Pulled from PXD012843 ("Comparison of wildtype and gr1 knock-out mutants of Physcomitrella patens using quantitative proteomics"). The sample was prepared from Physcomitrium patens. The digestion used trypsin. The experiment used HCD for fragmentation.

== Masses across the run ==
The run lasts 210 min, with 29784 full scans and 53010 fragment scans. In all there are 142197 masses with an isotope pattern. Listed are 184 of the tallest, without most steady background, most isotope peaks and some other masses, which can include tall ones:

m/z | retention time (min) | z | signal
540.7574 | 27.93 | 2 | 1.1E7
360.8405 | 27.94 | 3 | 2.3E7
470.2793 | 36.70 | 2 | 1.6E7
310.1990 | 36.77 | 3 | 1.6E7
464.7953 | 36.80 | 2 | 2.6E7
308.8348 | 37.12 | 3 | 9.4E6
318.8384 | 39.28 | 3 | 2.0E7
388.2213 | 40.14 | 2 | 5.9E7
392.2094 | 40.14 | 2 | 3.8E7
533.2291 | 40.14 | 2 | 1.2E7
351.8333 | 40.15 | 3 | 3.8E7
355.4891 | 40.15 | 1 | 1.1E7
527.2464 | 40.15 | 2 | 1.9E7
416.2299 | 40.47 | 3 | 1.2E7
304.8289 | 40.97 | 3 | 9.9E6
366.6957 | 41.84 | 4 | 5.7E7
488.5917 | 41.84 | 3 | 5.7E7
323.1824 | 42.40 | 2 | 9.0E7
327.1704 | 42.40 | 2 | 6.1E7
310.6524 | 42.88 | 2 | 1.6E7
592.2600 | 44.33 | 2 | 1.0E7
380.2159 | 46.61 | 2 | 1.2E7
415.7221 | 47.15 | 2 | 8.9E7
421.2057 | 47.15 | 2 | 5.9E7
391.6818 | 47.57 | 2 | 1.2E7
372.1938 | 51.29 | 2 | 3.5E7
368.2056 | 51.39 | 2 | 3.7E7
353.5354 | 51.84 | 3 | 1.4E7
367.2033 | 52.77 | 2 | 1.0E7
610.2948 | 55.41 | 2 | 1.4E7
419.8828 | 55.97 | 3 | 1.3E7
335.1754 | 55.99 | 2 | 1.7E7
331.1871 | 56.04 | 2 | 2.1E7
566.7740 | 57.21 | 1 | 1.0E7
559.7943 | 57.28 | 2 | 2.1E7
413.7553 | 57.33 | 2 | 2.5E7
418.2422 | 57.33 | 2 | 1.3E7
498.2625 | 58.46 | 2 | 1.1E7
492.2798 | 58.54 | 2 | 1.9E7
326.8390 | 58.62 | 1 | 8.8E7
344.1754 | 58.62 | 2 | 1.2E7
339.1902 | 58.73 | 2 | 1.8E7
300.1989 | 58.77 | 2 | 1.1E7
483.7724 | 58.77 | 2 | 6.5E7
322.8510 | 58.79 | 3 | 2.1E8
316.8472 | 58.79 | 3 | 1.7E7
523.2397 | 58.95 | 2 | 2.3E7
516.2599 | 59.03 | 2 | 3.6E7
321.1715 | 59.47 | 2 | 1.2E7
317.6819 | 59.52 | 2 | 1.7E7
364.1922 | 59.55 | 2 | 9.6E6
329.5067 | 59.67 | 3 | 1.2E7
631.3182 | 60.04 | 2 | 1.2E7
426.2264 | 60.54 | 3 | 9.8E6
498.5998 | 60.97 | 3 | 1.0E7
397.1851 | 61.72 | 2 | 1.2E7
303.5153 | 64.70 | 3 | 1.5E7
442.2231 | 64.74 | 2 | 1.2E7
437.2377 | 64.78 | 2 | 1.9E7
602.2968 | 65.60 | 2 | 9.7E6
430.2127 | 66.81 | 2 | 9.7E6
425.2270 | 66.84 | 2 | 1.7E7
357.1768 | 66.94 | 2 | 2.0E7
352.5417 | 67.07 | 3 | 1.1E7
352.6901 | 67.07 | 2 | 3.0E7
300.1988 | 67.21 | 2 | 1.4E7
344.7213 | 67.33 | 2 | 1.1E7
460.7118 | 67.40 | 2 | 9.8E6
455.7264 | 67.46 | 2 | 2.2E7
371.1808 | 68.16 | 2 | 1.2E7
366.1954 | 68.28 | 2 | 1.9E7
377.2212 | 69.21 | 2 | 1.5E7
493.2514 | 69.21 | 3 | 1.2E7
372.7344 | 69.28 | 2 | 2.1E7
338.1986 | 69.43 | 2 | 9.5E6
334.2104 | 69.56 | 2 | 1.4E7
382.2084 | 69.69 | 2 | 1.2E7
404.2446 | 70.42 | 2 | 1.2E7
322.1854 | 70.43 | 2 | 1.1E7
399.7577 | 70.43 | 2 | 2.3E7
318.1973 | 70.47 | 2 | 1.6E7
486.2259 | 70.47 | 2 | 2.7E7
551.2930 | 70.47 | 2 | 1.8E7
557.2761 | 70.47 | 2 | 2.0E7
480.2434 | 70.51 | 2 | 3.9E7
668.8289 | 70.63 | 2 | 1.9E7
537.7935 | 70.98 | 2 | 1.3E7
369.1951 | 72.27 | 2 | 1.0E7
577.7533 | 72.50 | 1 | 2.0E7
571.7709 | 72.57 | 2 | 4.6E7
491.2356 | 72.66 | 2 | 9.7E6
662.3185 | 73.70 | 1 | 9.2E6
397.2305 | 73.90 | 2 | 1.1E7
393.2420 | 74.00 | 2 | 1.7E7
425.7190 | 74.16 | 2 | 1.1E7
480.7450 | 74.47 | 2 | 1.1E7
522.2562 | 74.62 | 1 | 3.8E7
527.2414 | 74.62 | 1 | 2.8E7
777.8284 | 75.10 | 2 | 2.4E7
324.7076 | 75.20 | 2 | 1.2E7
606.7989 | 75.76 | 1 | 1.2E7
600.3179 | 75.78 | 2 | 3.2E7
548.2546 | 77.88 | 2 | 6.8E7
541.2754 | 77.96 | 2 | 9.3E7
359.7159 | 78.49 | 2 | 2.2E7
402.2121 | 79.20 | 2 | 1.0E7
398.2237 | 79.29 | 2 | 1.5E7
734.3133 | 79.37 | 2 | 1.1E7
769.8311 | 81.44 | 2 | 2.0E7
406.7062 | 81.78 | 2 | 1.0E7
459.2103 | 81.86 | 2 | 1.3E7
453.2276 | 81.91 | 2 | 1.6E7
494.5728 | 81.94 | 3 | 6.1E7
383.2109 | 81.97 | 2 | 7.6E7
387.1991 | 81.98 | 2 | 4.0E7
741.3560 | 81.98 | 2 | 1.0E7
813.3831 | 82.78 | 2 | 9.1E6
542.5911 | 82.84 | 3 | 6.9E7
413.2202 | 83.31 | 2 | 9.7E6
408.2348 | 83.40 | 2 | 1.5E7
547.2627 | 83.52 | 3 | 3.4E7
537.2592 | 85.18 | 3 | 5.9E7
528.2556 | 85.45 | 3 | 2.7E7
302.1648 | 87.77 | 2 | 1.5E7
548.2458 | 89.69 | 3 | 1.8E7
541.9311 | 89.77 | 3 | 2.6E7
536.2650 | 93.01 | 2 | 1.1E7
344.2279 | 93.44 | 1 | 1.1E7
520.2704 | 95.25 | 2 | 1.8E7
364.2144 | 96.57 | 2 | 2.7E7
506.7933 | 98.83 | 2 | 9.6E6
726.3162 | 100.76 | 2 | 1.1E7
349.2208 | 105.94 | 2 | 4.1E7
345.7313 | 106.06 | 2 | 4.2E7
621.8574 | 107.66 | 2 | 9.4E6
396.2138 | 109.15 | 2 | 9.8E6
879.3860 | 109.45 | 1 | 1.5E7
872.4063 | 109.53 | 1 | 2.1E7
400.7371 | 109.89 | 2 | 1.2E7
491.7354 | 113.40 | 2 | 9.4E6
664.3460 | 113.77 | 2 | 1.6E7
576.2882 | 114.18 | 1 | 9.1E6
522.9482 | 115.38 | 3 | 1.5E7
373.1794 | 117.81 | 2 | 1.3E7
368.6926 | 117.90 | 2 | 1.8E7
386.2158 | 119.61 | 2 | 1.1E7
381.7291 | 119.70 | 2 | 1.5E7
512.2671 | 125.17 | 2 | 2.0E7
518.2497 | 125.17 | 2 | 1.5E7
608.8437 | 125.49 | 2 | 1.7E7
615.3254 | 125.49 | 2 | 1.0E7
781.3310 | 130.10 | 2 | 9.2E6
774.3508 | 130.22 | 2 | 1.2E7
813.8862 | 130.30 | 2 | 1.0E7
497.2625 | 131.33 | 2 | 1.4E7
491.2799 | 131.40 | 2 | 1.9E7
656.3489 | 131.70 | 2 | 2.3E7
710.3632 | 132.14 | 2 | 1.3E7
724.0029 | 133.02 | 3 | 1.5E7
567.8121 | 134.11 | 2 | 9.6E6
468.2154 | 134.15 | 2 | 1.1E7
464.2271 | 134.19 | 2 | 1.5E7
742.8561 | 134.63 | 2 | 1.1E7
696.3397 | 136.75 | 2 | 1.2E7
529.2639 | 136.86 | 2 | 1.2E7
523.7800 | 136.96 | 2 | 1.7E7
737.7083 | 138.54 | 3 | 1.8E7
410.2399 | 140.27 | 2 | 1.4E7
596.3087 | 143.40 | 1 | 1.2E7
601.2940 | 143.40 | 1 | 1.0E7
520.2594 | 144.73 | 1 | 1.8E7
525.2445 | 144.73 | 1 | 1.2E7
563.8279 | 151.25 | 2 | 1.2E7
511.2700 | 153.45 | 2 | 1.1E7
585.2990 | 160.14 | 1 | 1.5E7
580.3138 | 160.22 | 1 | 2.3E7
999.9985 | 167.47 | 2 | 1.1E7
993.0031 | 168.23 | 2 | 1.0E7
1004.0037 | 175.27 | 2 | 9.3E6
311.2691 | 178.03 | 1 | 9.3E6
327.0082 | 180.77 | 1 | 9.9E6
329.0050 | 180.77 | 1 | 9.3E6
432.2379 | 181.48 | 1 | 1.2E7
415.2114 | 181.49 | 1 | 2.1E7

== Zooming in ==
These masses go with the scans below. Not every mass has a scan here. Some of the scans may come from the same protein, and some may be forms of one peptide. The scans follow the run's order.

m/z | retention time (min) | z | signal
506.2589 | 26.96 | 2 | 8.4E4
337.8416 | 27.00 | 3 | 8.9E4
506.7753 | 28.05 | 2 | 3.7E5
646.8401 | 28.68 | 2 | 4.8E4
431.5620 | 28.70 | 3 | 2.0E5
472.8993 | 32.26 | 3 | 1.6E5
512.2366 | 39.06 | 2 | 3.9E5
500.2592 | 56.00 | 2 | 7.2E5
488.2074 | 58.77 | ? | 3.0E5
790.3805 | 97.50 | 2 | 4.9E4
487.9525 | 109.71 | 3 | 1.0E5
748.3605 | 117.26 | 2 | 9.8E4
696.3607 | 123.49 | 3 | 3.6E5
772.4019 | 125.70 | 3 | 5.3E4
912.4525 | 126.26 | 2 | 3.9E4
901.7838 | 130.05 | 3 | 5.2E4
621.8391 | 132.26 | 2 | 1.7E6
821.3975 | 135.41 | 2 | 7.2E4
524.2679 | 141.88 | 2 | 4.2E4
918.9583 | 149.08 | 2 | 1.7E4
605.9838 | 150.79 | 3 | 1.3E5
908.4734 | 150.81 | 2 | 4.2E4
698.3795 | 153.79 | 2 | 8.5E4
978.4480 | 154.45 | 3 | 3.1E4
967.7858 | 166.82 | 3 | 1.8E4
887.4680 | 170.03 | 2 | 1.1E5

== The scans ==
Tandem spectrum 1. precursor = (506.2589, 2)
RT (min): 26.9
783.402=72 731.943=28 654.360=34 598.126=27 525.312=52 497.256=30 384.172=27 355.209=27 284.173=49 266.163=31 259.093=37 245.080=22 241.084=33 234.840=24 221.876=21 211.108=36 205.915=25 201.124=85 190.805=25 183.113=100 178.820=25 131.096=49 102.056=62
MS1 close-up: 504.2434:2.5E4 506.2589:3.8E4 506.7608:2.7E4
Candidates, best first:
1) EVEEVAAHK (0.99)
Identified fragments: 284.17 (y2) | 355.21 (y3) | 525.31 (y5) | 654.36 (y6) | 783.40 (y7) | 266.16 (y2-H2O) | 211.11 (b2-H2O) | 102.06 (a1) | 201.12 (a2) | 497.26 (prec-H2O(2+)) | 241.08 (int EE-H2O) | 259.09 (int EE)

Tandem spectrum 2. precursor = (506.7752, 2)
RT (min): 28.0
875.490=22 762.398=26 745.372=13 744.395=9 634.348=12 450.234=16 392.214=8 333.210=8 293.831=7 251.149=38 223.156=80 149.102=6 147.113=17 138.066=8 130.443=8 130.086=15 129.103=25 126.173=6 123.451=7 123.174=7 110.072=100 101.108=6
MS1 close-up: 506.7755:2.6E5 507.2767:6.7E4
Candidates, best first:
1) HIQEISGTK (0.99)
Identified fragments: 147.11 (y1) | 392.21 (y4) | 634.35 (y6) | 762.40 (y7) | 875.49 (y8) | 251.15 (b2) | 129.10 (y1-H2O) | 130.09 (y1-NH3) | 744.40 (y7-H2O) | 745.37 (y7-NH3) | 223.16 (a2) | 101.11 (K immonium) | 110.07 (H immonium)

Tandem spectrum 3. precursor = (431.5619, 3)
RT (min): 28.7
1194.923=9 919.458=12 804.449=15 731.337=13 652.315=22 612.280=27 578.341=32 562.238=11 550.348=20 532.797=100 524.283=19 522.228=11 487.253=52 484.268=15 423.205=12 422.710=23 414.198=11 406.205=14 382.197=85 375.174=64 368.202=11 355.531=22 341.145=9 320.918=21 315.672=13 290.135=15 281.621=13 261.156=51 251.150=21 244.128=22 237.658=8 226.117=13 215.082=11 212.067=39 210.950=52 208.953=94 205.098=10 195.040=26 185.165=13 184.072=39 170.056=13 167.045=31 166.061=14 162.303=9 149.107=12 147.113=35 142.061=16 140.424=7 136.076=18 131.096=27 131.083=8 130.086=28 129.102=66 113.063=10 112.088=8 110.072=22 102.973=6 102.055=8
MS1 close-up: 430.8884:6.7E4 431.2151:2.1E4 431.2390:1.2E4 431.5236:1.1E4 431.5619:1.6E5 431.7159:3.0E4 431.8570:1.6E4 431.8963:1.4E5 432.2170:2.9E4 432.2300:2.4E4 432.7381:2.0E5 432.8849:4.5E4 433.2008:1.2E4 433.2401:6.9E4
Candidates, best first:
1) NNPNRPIPENK (0.99)
Identified fragments: 147.11 (y1) | 261.16 (y2) | 131.08 (y2(2+)) | 487.25 (y4) | 244.13 (y4(2+)) | 484.27 (y8(2+)) | 532.80 (y9(2+)) | 355.53 (y9(3+)) | 129.10 (y1-H2O) | 130.09 (y1-NH3) | 524.28 (y9-NH3(2+)) | 212.07 (b2-NH3) | 290.14 (b5-NH3(2+)) | 341.15 (int PEN) | 368.20 (int PNR) | 578.34 (int PNRPI) | 102.06 (E immonium) | 112.09 (R-NH3 immonium)

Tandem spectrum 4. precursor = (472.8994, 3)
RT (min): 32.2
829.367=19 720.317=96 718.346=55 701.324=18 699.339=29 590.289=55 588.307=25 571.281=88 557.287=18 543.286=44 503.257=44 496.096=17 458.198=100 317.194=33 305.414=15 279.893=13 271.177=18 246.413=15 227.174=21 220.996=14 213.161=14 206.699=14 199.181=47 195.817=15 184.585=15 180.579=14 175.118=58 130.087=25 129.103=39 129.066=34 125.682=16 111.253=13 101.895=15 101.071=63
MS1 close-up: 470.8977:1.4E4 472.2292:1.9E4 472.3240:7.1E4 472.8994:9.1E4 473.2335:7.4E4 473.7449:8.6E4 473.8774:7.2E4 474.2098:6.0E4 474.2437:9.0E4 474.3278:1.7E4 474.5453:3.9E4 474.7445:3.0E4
Candidates, best first:
1) REDGLQQSGEAAR (0.99)
Identified fragments: 175.12 (y1) | 317.19 (y3) | 503.26 (y5) | 590.29 (y6) | 718.35 (y7) | 458.20 (b4) | 571.28 (b5) | 699.34 (b6) | 701.32 (y7-NH3) | 543.29 (a5) | 101.07 (Q immonium)

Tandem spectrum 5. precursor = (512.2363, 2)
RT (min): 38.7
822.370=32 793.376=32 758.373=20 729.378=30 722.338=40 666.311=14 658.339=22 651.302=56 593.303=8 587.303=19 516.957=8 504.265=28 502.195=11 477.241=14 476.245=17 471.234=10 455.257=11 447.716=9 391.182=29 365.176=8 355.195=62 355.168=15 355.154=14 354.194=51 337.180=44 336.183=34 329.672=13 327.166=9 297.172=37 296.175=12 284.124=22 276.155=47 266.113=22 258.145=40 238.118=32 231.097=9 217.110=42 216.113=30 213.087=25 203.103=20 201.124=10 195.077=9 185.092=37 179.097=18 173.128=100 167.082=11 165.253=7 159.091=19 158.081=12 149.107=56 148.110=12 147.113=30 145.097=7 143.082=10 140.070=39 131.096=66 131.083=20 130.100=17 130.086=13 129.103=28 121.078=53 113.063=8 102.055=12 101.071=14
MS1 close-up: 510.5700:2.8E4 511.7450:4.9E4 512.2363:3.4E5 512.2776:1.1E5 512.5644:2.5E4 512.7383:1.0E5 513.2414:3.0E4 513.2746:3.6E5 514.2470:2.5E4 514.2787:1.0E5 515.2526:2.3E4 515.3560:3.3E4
Candidates, best first:
1) ETAAM[+15.9949]LDEK (0.99)
Identified fragments: 147.11 (y1) | 276.16 (y2) | 391.18 (y3) | 504.27 (y4) | 651.30 (y5) | 722.34 (y6) | 793.38 (y7) | 447.72 (y8(2+)) | 231.10 (b2) | 129.10 (y1-H2O) | 130.09 (y1-NH3) | 258.15 (y2-H2O) | 587.30 (y5-CH4SO) | 658.34 (y6-CH4SO) | 729.38 (y7-CH4SO) | 213.09 (b2-H2O) | 284.12 (b3-H2O) | 502.20 (b5-H2O) | 102.06 (a1) | 203.10 (a2)

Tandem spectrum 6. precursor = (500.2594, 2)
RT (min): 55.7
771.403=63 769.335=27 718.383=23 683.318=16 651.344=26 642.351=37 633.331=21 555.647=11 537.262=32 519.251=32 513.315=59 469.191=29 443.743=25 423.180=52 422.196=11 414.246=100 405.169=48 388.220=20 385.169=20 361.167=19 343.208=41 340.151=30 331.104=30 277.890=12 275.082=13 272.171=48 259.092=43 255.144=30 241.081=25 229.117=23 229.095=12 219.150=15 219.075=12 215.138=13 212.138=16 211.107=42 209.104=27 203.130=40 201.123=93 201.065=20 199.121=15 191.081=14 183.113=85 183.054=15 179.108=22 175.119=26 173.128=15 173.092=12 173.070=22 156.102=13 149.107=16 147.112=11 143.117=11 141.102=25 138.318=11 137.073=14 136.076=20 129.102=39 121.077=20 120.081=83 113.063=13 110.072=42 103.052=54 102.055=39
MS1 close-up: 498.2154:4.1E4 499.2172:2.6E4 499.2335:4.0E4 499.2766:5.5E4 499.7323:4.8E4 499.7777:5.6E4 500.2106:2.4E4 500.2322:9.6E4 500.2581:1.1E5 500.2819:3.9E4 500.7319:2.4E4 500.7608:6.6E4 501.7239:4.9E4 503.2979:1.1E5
Candidates, best first:
1) EVEEVAAPR (0.99)
Identified fragments: 175.12 (y1) | 272.17 (y2) | 343.21 (y3) | 414.25 (y4) | 513.32 (y5) | 642.35 (y6) | 771.40 (y7) | 229.12 (b2) | 255.14 (y2-NH3) | 211.11 (b2-H2O) | 340.15 (b3-H2O) | 469.19 (b4-H2O) | 102.06 (a1) | 201.12 (a2)

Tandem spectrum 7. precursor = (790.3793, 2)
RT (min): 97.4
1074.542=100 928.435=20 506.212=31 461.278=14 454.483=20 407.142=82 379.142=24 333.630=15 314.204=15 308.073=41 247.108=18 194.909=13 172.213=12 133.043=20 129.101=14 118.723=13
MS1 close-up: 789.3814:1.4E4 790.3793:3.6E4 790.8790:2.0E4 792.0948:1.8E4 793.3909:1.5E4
Candidates, best first:
1) C[+57.0215]M[+15.9949]VVPSLSNDAATAK (0.90)
Identified fragments: 461.28 (y5) | 1074.54 (y11) | 308.07 (b2) | 407.14 (b3) | 506.21 (b4) | 129.10 (y1-H2O) | 133.04 (a1) | 379.14 (a3)

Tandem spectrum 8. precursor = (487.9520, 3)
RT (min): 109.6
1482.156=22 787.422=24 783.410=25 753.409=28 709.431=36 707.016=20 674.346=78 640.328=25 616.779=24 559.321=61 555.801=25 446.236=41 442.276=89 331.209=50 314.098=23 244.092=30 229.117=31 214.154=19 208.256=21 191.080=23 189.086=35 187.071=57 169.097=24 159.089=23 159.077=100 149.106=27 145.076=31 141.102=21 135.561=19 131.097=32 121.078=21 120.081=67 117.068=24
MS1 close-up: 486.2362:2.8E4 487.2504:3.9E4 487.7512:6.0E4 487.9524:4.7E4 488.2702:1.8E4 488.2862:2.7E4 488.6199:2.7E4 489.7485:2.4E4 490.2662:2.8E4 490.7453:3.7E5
Candidates, best first:
1) LGKPDELPAVPVAR (0.90)
Identified fragments: 442.28 (y4) | 709.43 (y7) | 640.33 (b6) | 753.41 (b7) | 559.32 (b11(2+)) | 141.10 (b3-H2O(2+))

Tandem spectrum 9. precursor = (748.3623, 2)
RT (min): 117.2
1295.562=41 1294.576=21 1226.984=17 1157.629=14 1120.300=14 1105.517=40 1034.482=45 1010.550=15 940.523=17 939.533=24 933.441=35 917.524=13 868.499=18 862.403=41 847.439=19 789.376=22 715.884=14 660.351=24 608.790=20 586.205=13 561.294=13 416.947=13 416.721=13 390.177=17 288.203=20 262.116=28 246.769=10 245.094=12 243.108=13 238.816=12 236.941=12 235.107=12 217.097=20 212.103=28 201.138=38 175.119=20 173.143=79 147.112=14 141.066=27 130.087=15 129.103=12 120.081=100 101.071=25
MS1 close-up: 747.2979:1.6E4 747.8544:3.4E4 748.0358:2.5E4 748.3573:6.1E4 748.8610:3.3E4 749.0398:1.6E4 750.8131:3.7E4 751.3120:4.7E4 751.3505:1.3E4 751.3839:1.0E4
Candidates, best first:
1) FNQATASDGWELR isolated at M+1 (0.90)
Identified fragments: 175.12 (y1) | 288.20 (y2) | 660.35 (y5) | 862.40 (y7) | 933.44 (y8) | 1034.48 (y9) | 1105.52 (y10) | 262.12 (b2) | 390.18 (b3) | 608.79 (y11-NH3(2+)) | 245.09 (b2-NH3) | 101.07 (Q immonium) | 120.08 (F immonium)

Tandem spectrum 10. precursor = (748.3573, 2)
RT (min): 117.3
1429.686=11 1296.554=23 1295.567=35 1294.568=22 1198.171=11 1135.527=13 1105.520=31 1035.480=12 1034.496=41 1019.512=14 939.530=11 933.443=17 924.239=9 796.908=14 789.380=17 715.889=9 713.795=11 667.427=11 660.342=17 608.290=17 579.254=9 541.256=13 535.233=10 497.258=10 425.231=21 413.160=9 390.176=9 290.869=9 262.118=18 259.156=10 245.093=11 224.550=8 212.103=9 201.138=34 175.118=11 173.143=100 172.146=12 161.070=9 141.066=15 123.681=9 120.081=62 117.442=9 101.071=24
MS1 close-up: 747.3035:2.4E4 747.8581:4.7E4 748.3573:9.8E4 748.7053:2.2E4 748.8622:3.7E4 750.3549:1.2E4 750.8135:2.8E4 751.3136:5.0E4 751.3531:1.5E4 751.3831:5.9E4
Candidates, best first:
1) FNQATASDGWELR isolated at M+1 (0.99)
Identified fragments: 175.12 (y1) | 660.34 (y5) | 933.44 (y8) | 1034.50 (y9) | 1105.52 (y10) | 262.12 (b2) | 390.18 (b3) | 608.29 (y11-H2O(2+)) | 245.09 (b2-NH3) | 101.07 (Q immonium) | 120.08 (F immonium)

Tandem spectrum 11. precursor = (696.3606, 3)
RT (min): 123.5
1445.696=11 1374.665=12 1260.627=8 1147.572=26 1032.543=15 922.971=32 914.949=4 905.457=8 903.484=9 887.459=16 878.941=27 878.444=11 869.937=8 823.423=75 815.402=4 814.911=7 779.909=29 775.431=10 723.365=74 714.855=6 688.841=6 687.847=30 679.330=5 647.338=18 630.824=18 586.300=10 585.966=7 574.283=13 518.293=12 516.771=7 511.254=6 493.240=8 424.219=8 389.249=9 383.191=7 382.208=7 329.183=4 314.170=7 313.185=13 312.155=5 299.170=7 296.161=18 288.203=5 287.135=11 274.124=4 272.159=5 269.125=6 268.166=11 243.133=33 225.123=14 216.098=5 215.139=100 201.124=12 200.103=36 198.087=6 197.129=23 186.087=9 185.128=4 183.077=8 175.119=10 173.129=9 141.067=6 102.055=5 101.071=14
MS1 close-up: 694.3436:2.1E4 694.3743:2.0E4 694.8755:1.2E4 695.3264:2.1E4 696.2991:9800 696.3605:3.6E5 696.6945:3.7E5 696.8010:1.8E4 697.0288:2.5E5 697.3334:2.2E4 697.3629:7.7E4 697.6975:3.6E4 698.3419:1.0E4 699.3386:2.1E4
Candidates, best first:
1) ELAQSLANLDEQKEETLR (0.99)
Identified fragments: 175.12 (y1) | 288.20 (y2) | 389.25 (y3) | 518.29 (y4) | 647.34 (y5) | 775.43 (y6) | 903.48 (y7) | 1032.54 (y8) | 516.77 (y8(2+)) | 1147.57 (y9) | 574.28 (y9(2+)) | 1260.63 (y10) | 630.82 (y10(2+)) | 687.85 (y11(2+)) | 723.37 (y12(2+)) | 779.91 (y13(2+)) | 823.42 (y14(2+)) | 887.46 (y15(2+)) | 922.97 (y16(2+)) | 243.13 (b2) | 314.17 (b3) | 679.33 (y11-NH3(2+)) | 714.86 (y12-NH3(2+)) | 814.91 (y14-NH3(2+)) | 878.44 (y15-H2O(2+)) | 878.94 (y15-NH3(2+)) | 225.12 (b2-H2O) | 296.16 (b3-H2O) | 424.22 (b4-H2O) | 511.25 (b5-H2O) | 102.06 (a1) | 215.14 (a2) | 173.13 (int SL-CO) | 185.13 (int LA) | 186.09 (int AN) | 198.09 (int QS-H2O) | 200.10 (int AQ) | 201.12 (int SL) | 216.10 (int QS) | 269.13 (int AQS-H2O) | 272.16 (int SLA) | 287.14 (int AQS) | 299.17 (int LAN) | 313.19 (int LAQ) | 329.18 (int QSL) | 101.07 (Q immonium)

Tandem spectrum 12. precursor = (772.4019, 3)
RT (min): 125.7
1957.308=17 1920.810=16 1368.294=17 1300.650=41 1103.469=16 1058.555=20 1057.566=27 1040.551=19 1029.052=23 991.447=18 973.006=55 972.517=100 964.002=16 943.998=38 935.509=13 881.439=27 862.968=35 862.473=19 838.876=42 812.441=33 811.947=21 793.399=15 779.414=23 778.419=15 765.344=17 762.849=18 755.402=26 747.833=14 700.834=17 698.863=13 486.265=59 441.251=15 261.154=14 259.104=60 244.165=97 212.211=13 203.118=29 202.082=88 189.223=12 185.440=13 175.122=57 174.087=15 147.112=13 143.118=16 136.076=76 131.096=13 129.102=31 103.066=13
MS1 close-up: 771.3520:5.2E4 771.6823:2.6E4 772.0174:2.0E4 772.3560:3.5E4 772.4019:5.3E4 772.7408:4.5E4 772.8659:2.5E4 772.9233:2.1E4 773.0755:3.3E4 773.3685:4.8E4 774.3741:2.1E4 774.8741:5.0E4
Candidates, best first:
1) NSGLGYTIIRPGTLQEEPGGQK (0.99)
Identified fragments: 147.11 (y1) | 486.27 (y5) | 698.86 (y13(2+)) | 755.40 (y14(2+)) | 811.95 (y15(2+)) | 862.47 (y16(2+)) | 944.00 (y17(2+)) | 972.52 (y18(2+)) | 1029.05 (y19(2+)) | 1057.57 (y20(2+)) | 202.08 (b2) | 259.10 (b3) | 964.00 (b18(2+)) | 129.10 (y1-H2O) | 1058.56 (b10-NH3) | 174.09 (a2) | 136.08 (Y immonium) | 812.44 (y15(2+) 13C) | 862.97 (y16(2+) 13C)

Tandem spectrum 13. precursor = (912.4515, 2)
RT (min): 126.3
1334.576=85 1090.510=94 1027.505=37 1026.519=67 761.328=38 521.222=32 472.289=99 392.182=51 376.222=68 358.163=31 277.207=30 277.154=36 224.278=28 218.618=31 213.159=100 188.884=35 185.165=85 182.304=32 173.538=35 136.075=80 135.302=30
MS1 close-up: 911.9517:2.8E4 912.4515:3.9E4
Candidates, best first:
1) IVYLDEPTTGM[+15.9949]DPVTR isolated at M+1 (0.90)
Identified fragments: 472.29 (y4) | 1090.51 (y10) | 1334.58 (y12) | 213.16 (b2) | 376.22 (b3) | 1026.52 (y10-CH4SO) | 185.17 (a2) | 277.15 (int YL) | 358.16 (int LDE) | 392.18 (int YLD) | 521.22 (int YLDE) | 136.08 (Y immonium)

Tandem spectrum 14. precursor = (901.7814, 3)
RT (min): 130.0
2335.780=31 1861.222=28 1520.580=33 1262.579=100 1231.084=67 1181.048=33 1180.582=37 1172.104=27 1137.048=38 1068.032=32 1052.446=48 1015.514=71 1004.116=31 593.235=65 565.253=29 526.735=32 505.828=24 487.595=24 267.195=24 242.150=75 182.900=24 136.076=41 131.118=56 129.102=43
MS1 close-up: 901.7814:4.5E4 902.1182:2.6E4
Candidates, best first:
1) IQTSNEGPSVELGKPLPGSDSFEASR isolated at M+1 (0.60)
Identified fragments: 1052.45 (y10) | 526.74 (y10(2+)) | 1262.58 (y12) | 1015.51 (y20(2+)) | 1137.05 (y22(2+)) | 1180.58 (y23(2+)) | 1231.08 (y24(2+)) | 242.15 (b2)

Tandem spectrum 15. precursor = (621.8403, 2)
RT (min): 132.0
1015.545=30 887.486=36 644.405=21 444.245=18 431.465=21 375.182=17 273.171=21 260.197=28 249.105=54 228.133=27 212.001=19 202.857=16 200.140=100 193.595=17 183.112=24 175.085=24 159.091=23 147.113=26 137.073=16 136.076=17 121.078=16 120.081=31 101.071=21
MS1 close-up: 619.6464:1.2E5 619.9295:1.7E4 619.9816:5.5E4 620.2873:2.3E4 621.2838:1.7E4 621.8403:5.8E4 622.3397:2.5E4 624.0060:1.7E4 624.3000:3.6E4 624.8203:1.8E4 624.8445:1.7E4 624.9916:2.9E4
Candidates, best first:
1) NLQNEAEAILK (0.99)
Identified fragments: 147.11 (y1) | 260.20 (y2) | 644.41 (y6) | 887.49 (y8) | 444.25 (y8(2+)) | 1015.55 (y9) | 228.13 (b2) | 200.14 (a2) | 101.07 (Q immonium)

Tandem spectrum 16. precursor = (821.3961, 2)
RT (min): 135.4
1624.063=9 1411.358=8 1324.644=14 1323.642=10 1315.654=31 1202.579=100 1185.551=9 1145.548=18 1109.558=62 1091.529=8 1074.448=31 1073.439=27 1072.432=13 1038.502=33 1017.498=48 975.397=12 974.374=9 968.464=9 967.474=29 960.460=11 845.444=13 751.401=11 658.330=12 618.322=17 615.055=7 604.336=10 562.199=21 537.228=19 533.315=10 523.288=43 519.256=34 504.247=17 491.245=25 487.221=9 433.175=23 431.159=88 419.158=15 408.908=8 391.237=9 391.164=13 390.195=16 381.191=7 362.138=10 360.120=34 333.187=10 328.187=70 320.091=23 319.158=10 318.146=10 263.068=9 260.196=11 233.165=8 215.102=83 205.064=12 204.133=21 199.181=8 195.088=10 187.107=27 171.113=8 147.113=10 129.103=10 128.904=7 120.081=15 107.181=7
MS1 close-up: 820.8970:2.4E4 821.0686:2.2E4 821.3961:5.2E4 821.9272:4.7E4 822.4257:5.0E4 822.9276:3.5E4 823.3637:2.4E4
Candidates, best first:
1) IGM[+15.9949]DVAASEFLTADGK isolated at M+1 (0.99)
Identified fragments: 147.11 (y1) | 204.13 (y2) | 319.16 (y3) | 390.20 (y4) | 491.25 (y5) | 604.34 (y6) | 751.40 (y7) | 967.47 (y9) | 1038.50 (y10) | 1109.56 (y11) | 1323.64 (y13) | 171.11 (b2) | 318.15 (b3) | 433.18 (b4) | 129.10 (y1-H2O) | 187.11 (y2-NH3) | 1091.53 (y11-H2O) | 320.09 (int GM[+15.9949]D) | 362.14 (int M[+15.9949]DV) | 419.16 (int GM[+15.9949]DV) | 120.08 (F immonium) | 1324.64 (y13 13C)

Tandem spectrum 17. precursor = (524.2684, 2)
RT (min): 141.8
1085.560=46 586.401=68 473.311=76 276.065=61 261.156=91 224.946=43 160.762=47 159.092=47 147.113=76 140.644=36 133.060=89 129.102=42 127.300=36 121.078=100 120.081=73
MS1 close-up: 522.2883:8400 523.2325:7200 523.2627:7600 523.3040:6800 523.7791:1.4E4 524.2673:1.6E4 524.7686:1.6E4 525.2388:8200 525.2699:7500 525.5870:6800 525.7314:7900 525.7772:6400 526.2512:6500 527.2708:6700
Candidates, best first:
1) DC[+57.0215]WLVIGGK (0.95)
Identified fragments: 147.11 (y1) | 261.16 (y3) | 473.31 (y5) | 586.40 (y6) | 276.07 (b2) | 129.10 (y1-H2O) | 159.09 (W immonium)

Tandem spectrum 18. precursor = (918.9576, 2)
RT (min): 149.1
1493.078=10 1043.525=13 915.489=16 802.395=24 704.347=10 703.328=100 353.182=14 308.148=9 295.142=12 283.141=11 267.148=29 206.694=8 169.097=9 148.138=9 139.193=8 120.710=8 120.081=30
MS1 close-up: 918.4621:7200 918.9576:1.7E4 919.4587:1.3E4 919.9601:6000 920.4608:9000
Candidates, best first:
1) FFEEQLQIVPTDENK (0.90)
Identified fragments: 703.33 (y6) | 802.40 (y7) | 915.49 (y8) | 1043.53 (y9) | 295.14 (b2) | 267.15 (a2) | 120.08 (F immonium)

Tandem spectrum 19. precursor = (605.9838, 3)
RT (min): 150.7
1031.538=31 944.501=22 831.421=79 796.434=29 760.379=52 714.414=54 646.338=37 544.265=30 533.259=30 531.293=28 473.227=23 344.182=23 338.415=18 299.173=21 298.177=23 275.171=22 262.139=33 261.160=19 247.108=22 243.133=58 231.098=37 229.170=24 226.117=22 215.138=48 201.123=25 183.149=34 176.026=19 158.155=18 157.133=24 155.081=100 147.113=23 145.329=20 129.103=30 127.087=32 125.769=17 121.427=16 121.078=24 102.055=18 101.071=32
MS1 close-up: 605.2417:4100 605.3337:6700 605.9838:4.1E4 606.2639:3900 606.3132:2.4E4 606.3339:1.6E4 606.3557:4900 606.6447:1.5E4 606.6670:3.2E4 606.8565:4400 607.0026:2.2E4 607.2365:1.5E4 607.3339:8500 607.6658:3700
Candidates, best first:
1) IETELAQSLANLEEQK (0.99)
Identified fragments: 147.11 (y1) | 275.17 (y2) | 533.26 (y4) | 646.34 (y5) | 760.38 (y6) | 831.42 (y7) | 944.50 (y8) | 1031.54 (y9) | 243.13 (b2) | 344.18 (b3) | 473.23 (b4) | 129.10 (y1-H2O) | 215.14 (a2) | 299.17 (int LAN) | 101.07 (Q immonium) | 102.06 (E immonium)

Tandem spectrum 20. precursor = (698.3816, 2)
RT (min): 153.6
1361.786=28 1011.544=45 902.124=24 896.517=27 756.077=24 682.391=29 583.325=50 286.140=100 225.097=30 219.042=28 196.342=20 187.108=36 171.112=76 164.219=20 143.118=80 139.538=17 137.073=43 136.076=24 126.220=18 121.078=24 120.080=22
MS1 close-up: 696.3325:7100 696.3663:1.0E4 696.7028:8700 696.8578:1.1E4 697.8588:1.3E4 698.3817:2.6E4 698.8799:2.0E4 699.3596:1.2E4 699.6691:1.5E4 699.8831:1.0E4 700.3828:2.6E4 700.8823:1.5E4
Candidates, best first:
1) GLDVDTLVVSHIQ (0.99)
Identified fragments: 583.33 (y5) | 682.39 (y6) | 896.52 (y8) | 1011.54 (y9) | 171.11 (b2) | 286.14 (b3) | 143.12 (a2) | 187.11 (int VS) | 225.10 (int SH)

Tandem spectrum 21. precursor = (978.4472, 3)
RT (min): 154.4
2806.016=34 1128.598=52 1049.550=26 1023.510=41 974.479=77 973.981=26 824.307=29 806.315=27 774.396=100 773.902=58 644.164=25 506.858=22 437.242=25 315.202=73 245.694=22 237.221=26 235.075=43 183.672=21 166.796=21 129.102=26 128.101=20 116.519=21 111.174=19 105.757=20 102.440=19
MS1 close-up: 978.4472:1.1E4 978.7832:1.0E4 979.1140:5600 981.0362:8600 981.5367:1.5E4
Candidates, best first:
1) SM[+15.9949]M[+15.9949]DDYLVGDIDPSSFPDKPTFQPAK (0.60)
Identified fragments: 315.20 (y3) | 1128.60 (y10) | 773.90 (y14(2+)) | 973.98 (y18(2+)) | 1023.51 (y19(2+)) | 235.08 (b2) | 129.10 (y1-H2O) | 824.31 (b7-CH4SO)

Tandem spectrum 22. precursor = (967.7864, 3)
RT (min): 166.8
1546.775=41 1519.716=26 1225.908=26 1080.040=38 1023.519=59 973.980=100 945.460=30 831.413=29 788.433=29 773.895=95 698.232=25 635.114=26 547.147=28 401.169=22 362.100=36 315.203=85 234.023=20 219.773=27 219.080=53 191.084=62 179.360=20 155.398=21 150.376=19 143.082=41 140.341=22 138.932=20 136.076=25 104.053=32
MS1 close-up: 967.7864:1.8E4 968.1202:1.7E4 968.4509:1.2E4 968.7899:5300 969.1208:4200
Candidates, best first:
1) SMMDDYLVGDIDPSSFPDKPTFQPAK (0.90)
Identified fragments: 315.20 (y3) | 788.43 (y7) | 1546.78 (y14) | 773.90 (y14(2+)) | 831.41 (y15(2+)) | 945.46 (y17(2+)) | 973.98 (y18(2+)) | 1023.52 (y19(2+)) | 1080.04 (y20(2+)) | 219.08 (b2) | 191.08 (a2) | 362.10 (int MDD) | 401.17 (int GDID) | 104.05 (M immonium) | 136.08 (Y immonium)

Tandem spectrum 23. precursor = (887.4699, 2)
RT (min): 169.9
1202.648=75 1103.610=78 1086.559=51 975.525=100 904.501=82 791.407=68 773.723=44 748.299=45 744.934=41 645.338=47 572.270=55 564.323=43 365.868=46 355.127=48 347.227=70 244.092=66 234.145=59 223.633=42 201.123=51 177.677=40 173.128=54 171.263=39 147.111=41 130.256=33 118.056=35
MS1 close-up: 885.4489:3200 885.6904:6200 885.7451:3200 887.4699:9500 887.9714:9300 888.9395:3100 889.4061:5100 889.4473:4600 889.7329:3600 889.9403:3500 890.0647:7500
Candidates, best first:
1) SLDQQVQALSDEILSK (0.99)
Identified fragments: 147.11 (y1) | 234.15 (y2) | 347.23 (y3) | 791.41 (y7) | 904.50 (y8) | 975.53 (y9) | 1103.61 (y10) | 1202.65 (y11) | 201.12 (b2) | 572.27 (b5) | 1086.56 (y10-NH3) | 173.13 (a2) | 244.09 (int DQ)

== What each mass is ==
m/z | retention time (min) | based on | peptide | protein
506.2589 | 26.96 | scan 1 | EVEEVAAHK | a variant or close relative of Uncharacterized protein (A0A2K1JTM7)
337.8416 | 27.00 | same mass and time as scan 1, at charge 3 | EVEEVAAHK | a variant or close relative of Uncharacterized protein (A0A2K1JTM7)
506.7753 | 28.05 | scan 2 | HIQEISGTK | phosphopyruvate hydratase (A0A2K1L4A6)
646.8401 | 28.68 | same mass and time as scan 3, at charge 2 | NNPNRPIPENK | ABC transporter domain-containing protein (A9T1J1)
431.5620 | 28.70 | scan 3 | NNPNRPIPENK | ABC transporter domain-containing protein (A9T1J1)
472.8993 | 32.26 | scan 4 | REDGLQQSGEAAR | ABC transporter domain-containing protein (A9T1J1)
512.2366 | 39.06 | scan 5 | ETAAM[+15.9949]LDEK | ATP synthase subunit b', chloroplastic (A0A2K1KGT6)
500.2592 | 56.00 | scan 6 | EVEEVAAPR | Uncharacterized protein (A0A2K1JTM7)
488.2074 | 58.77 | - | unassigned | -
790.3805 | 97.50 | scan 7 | C[+57.0215]M[+15.9949]VVPSLSNDAATAK | Peroxiredoxin (A9S0X9)
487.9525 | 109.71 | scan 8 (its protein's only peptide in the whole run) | LGKPDELPAVPVAR | Uncharacterized protein (A0A2K1KHB9) (rests on one peptide)
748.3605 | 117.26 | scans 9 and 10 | FNQATASDGWELR isolated at M+1 | NAD(P)-binding domain-containing protein (A0A2K1IDM6)
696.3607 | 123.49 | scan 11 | ELAQSLANLDEQKEETLR | a variant or close relative of ATP synthase subunit b', chloroplastic (A0A2K1KGT6)
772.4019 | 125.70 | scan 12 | NSGLGYTIIRPGTLQEEPGGQK | NAD(P)-binding domain-containing protein (A0A2K1IDM6)
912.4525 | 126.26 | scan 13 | IVYLDEPTTGM[+15.9949]DPVTR isolated at M+1 | ABC transporter domain-containing protein (A9T1J1)
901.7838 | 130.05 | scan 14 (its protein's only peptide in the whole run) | IQTSNEGPSVELGKPLPGSDSFEASR isolated at M+1 (uncertain) | Peptidase S54 rhomboid domain-containing protein (A9TNZ0), if the peptide is right (rests on one peptide)
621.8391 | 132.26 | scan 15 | NLQNEAEAILK | ATP synthase subunit b', chloroplastic (A0A2K1KGT6)
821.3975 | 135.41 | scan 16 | IGM[+15.9949]DVAASEFLTADGK isolated at M+1 | phosphopyruvate hydratase (A0A2K1L4A6)
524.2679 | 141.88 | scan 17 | DC[+57.0215]WLVIGGK | a variant or close relative of Cytochrome b5 heme-binding domain-containing protein (A9SE60)
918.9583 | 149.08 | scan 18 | FFEEQLQIVPTDENK | ABC transporter domain-containing protein (A9T1J1)
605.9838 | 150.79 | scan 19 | IETELAQSLANLEEQK | ATP synthase subunit b', chloroplastic (A0A2K1KGT6)
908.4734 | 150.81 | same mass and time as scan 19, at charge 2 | IETELAQSLANLEEQK | ATP synthase subunit b', chloroplastic (A0A2K1KGT6)
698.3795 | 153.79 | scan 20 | GLDVDTLVVSHIQ | Uncharacterized protein (A0A2K1JTM7)
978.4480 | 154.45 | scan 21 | SM[+15.9949]M[+15.9949]DDYLVGDIDPSSFPDKPTFQPAK (uncertain) | Cytochrome b5 heme-binding domain-containing protein (A9SE60), if the peptide is right
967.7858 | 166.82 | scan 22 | SMMDDYLVGDIDPSSFPDKPTFQPAK | Cytochrome b5 heme-binding domain-containing protein (A9SE60)
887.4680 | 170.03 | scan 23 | SLDQQVQALSDEILSK | ATP synthase subunit b', chloroplastic (A0A2K1KGT6)

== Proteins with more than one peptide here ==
- Scans 1, 6 and 20: 3 peptides of Uncharacterized protein (PHYPA_014647, A0A2K1JTM7) or of its close relatives.
- Scans 2 and 16: 2 peptides of phosphopyruvate hydratase (LOC112277838, A0A2K1L4A6). These scans cover residues 188-196 and 297-312 of its 488 residues.
- Scans 3, 4, 13 and 18: 4 peptides of ABC transporter domain-containing protein (LOC112291235, A9T1J1). These scans cover residues 127-137, 697-712, 778-790 and 801-815 of its 962 residues.
- Scans 5, 11, 15, 19 and 23: 5 peptides of ATP synthase subunit b', chloroplastic (LOC112283476, A0A2K1KGT6) or of its close relatives.
- Scans 9, 10 and 12: 2 peptides of NAD(P)-binding domain-containing protein (LOC112277312, A0A2K1IDM6). These scans cover residues 328-340 and 549-570 of its 647 residues.
- Scans 17 and 22: 2 peptides of Cytochrome b5 heme-binding domain-containing protein (LOC112291498, A9SE60) or of its close relatives. Scan 21 may belong here too.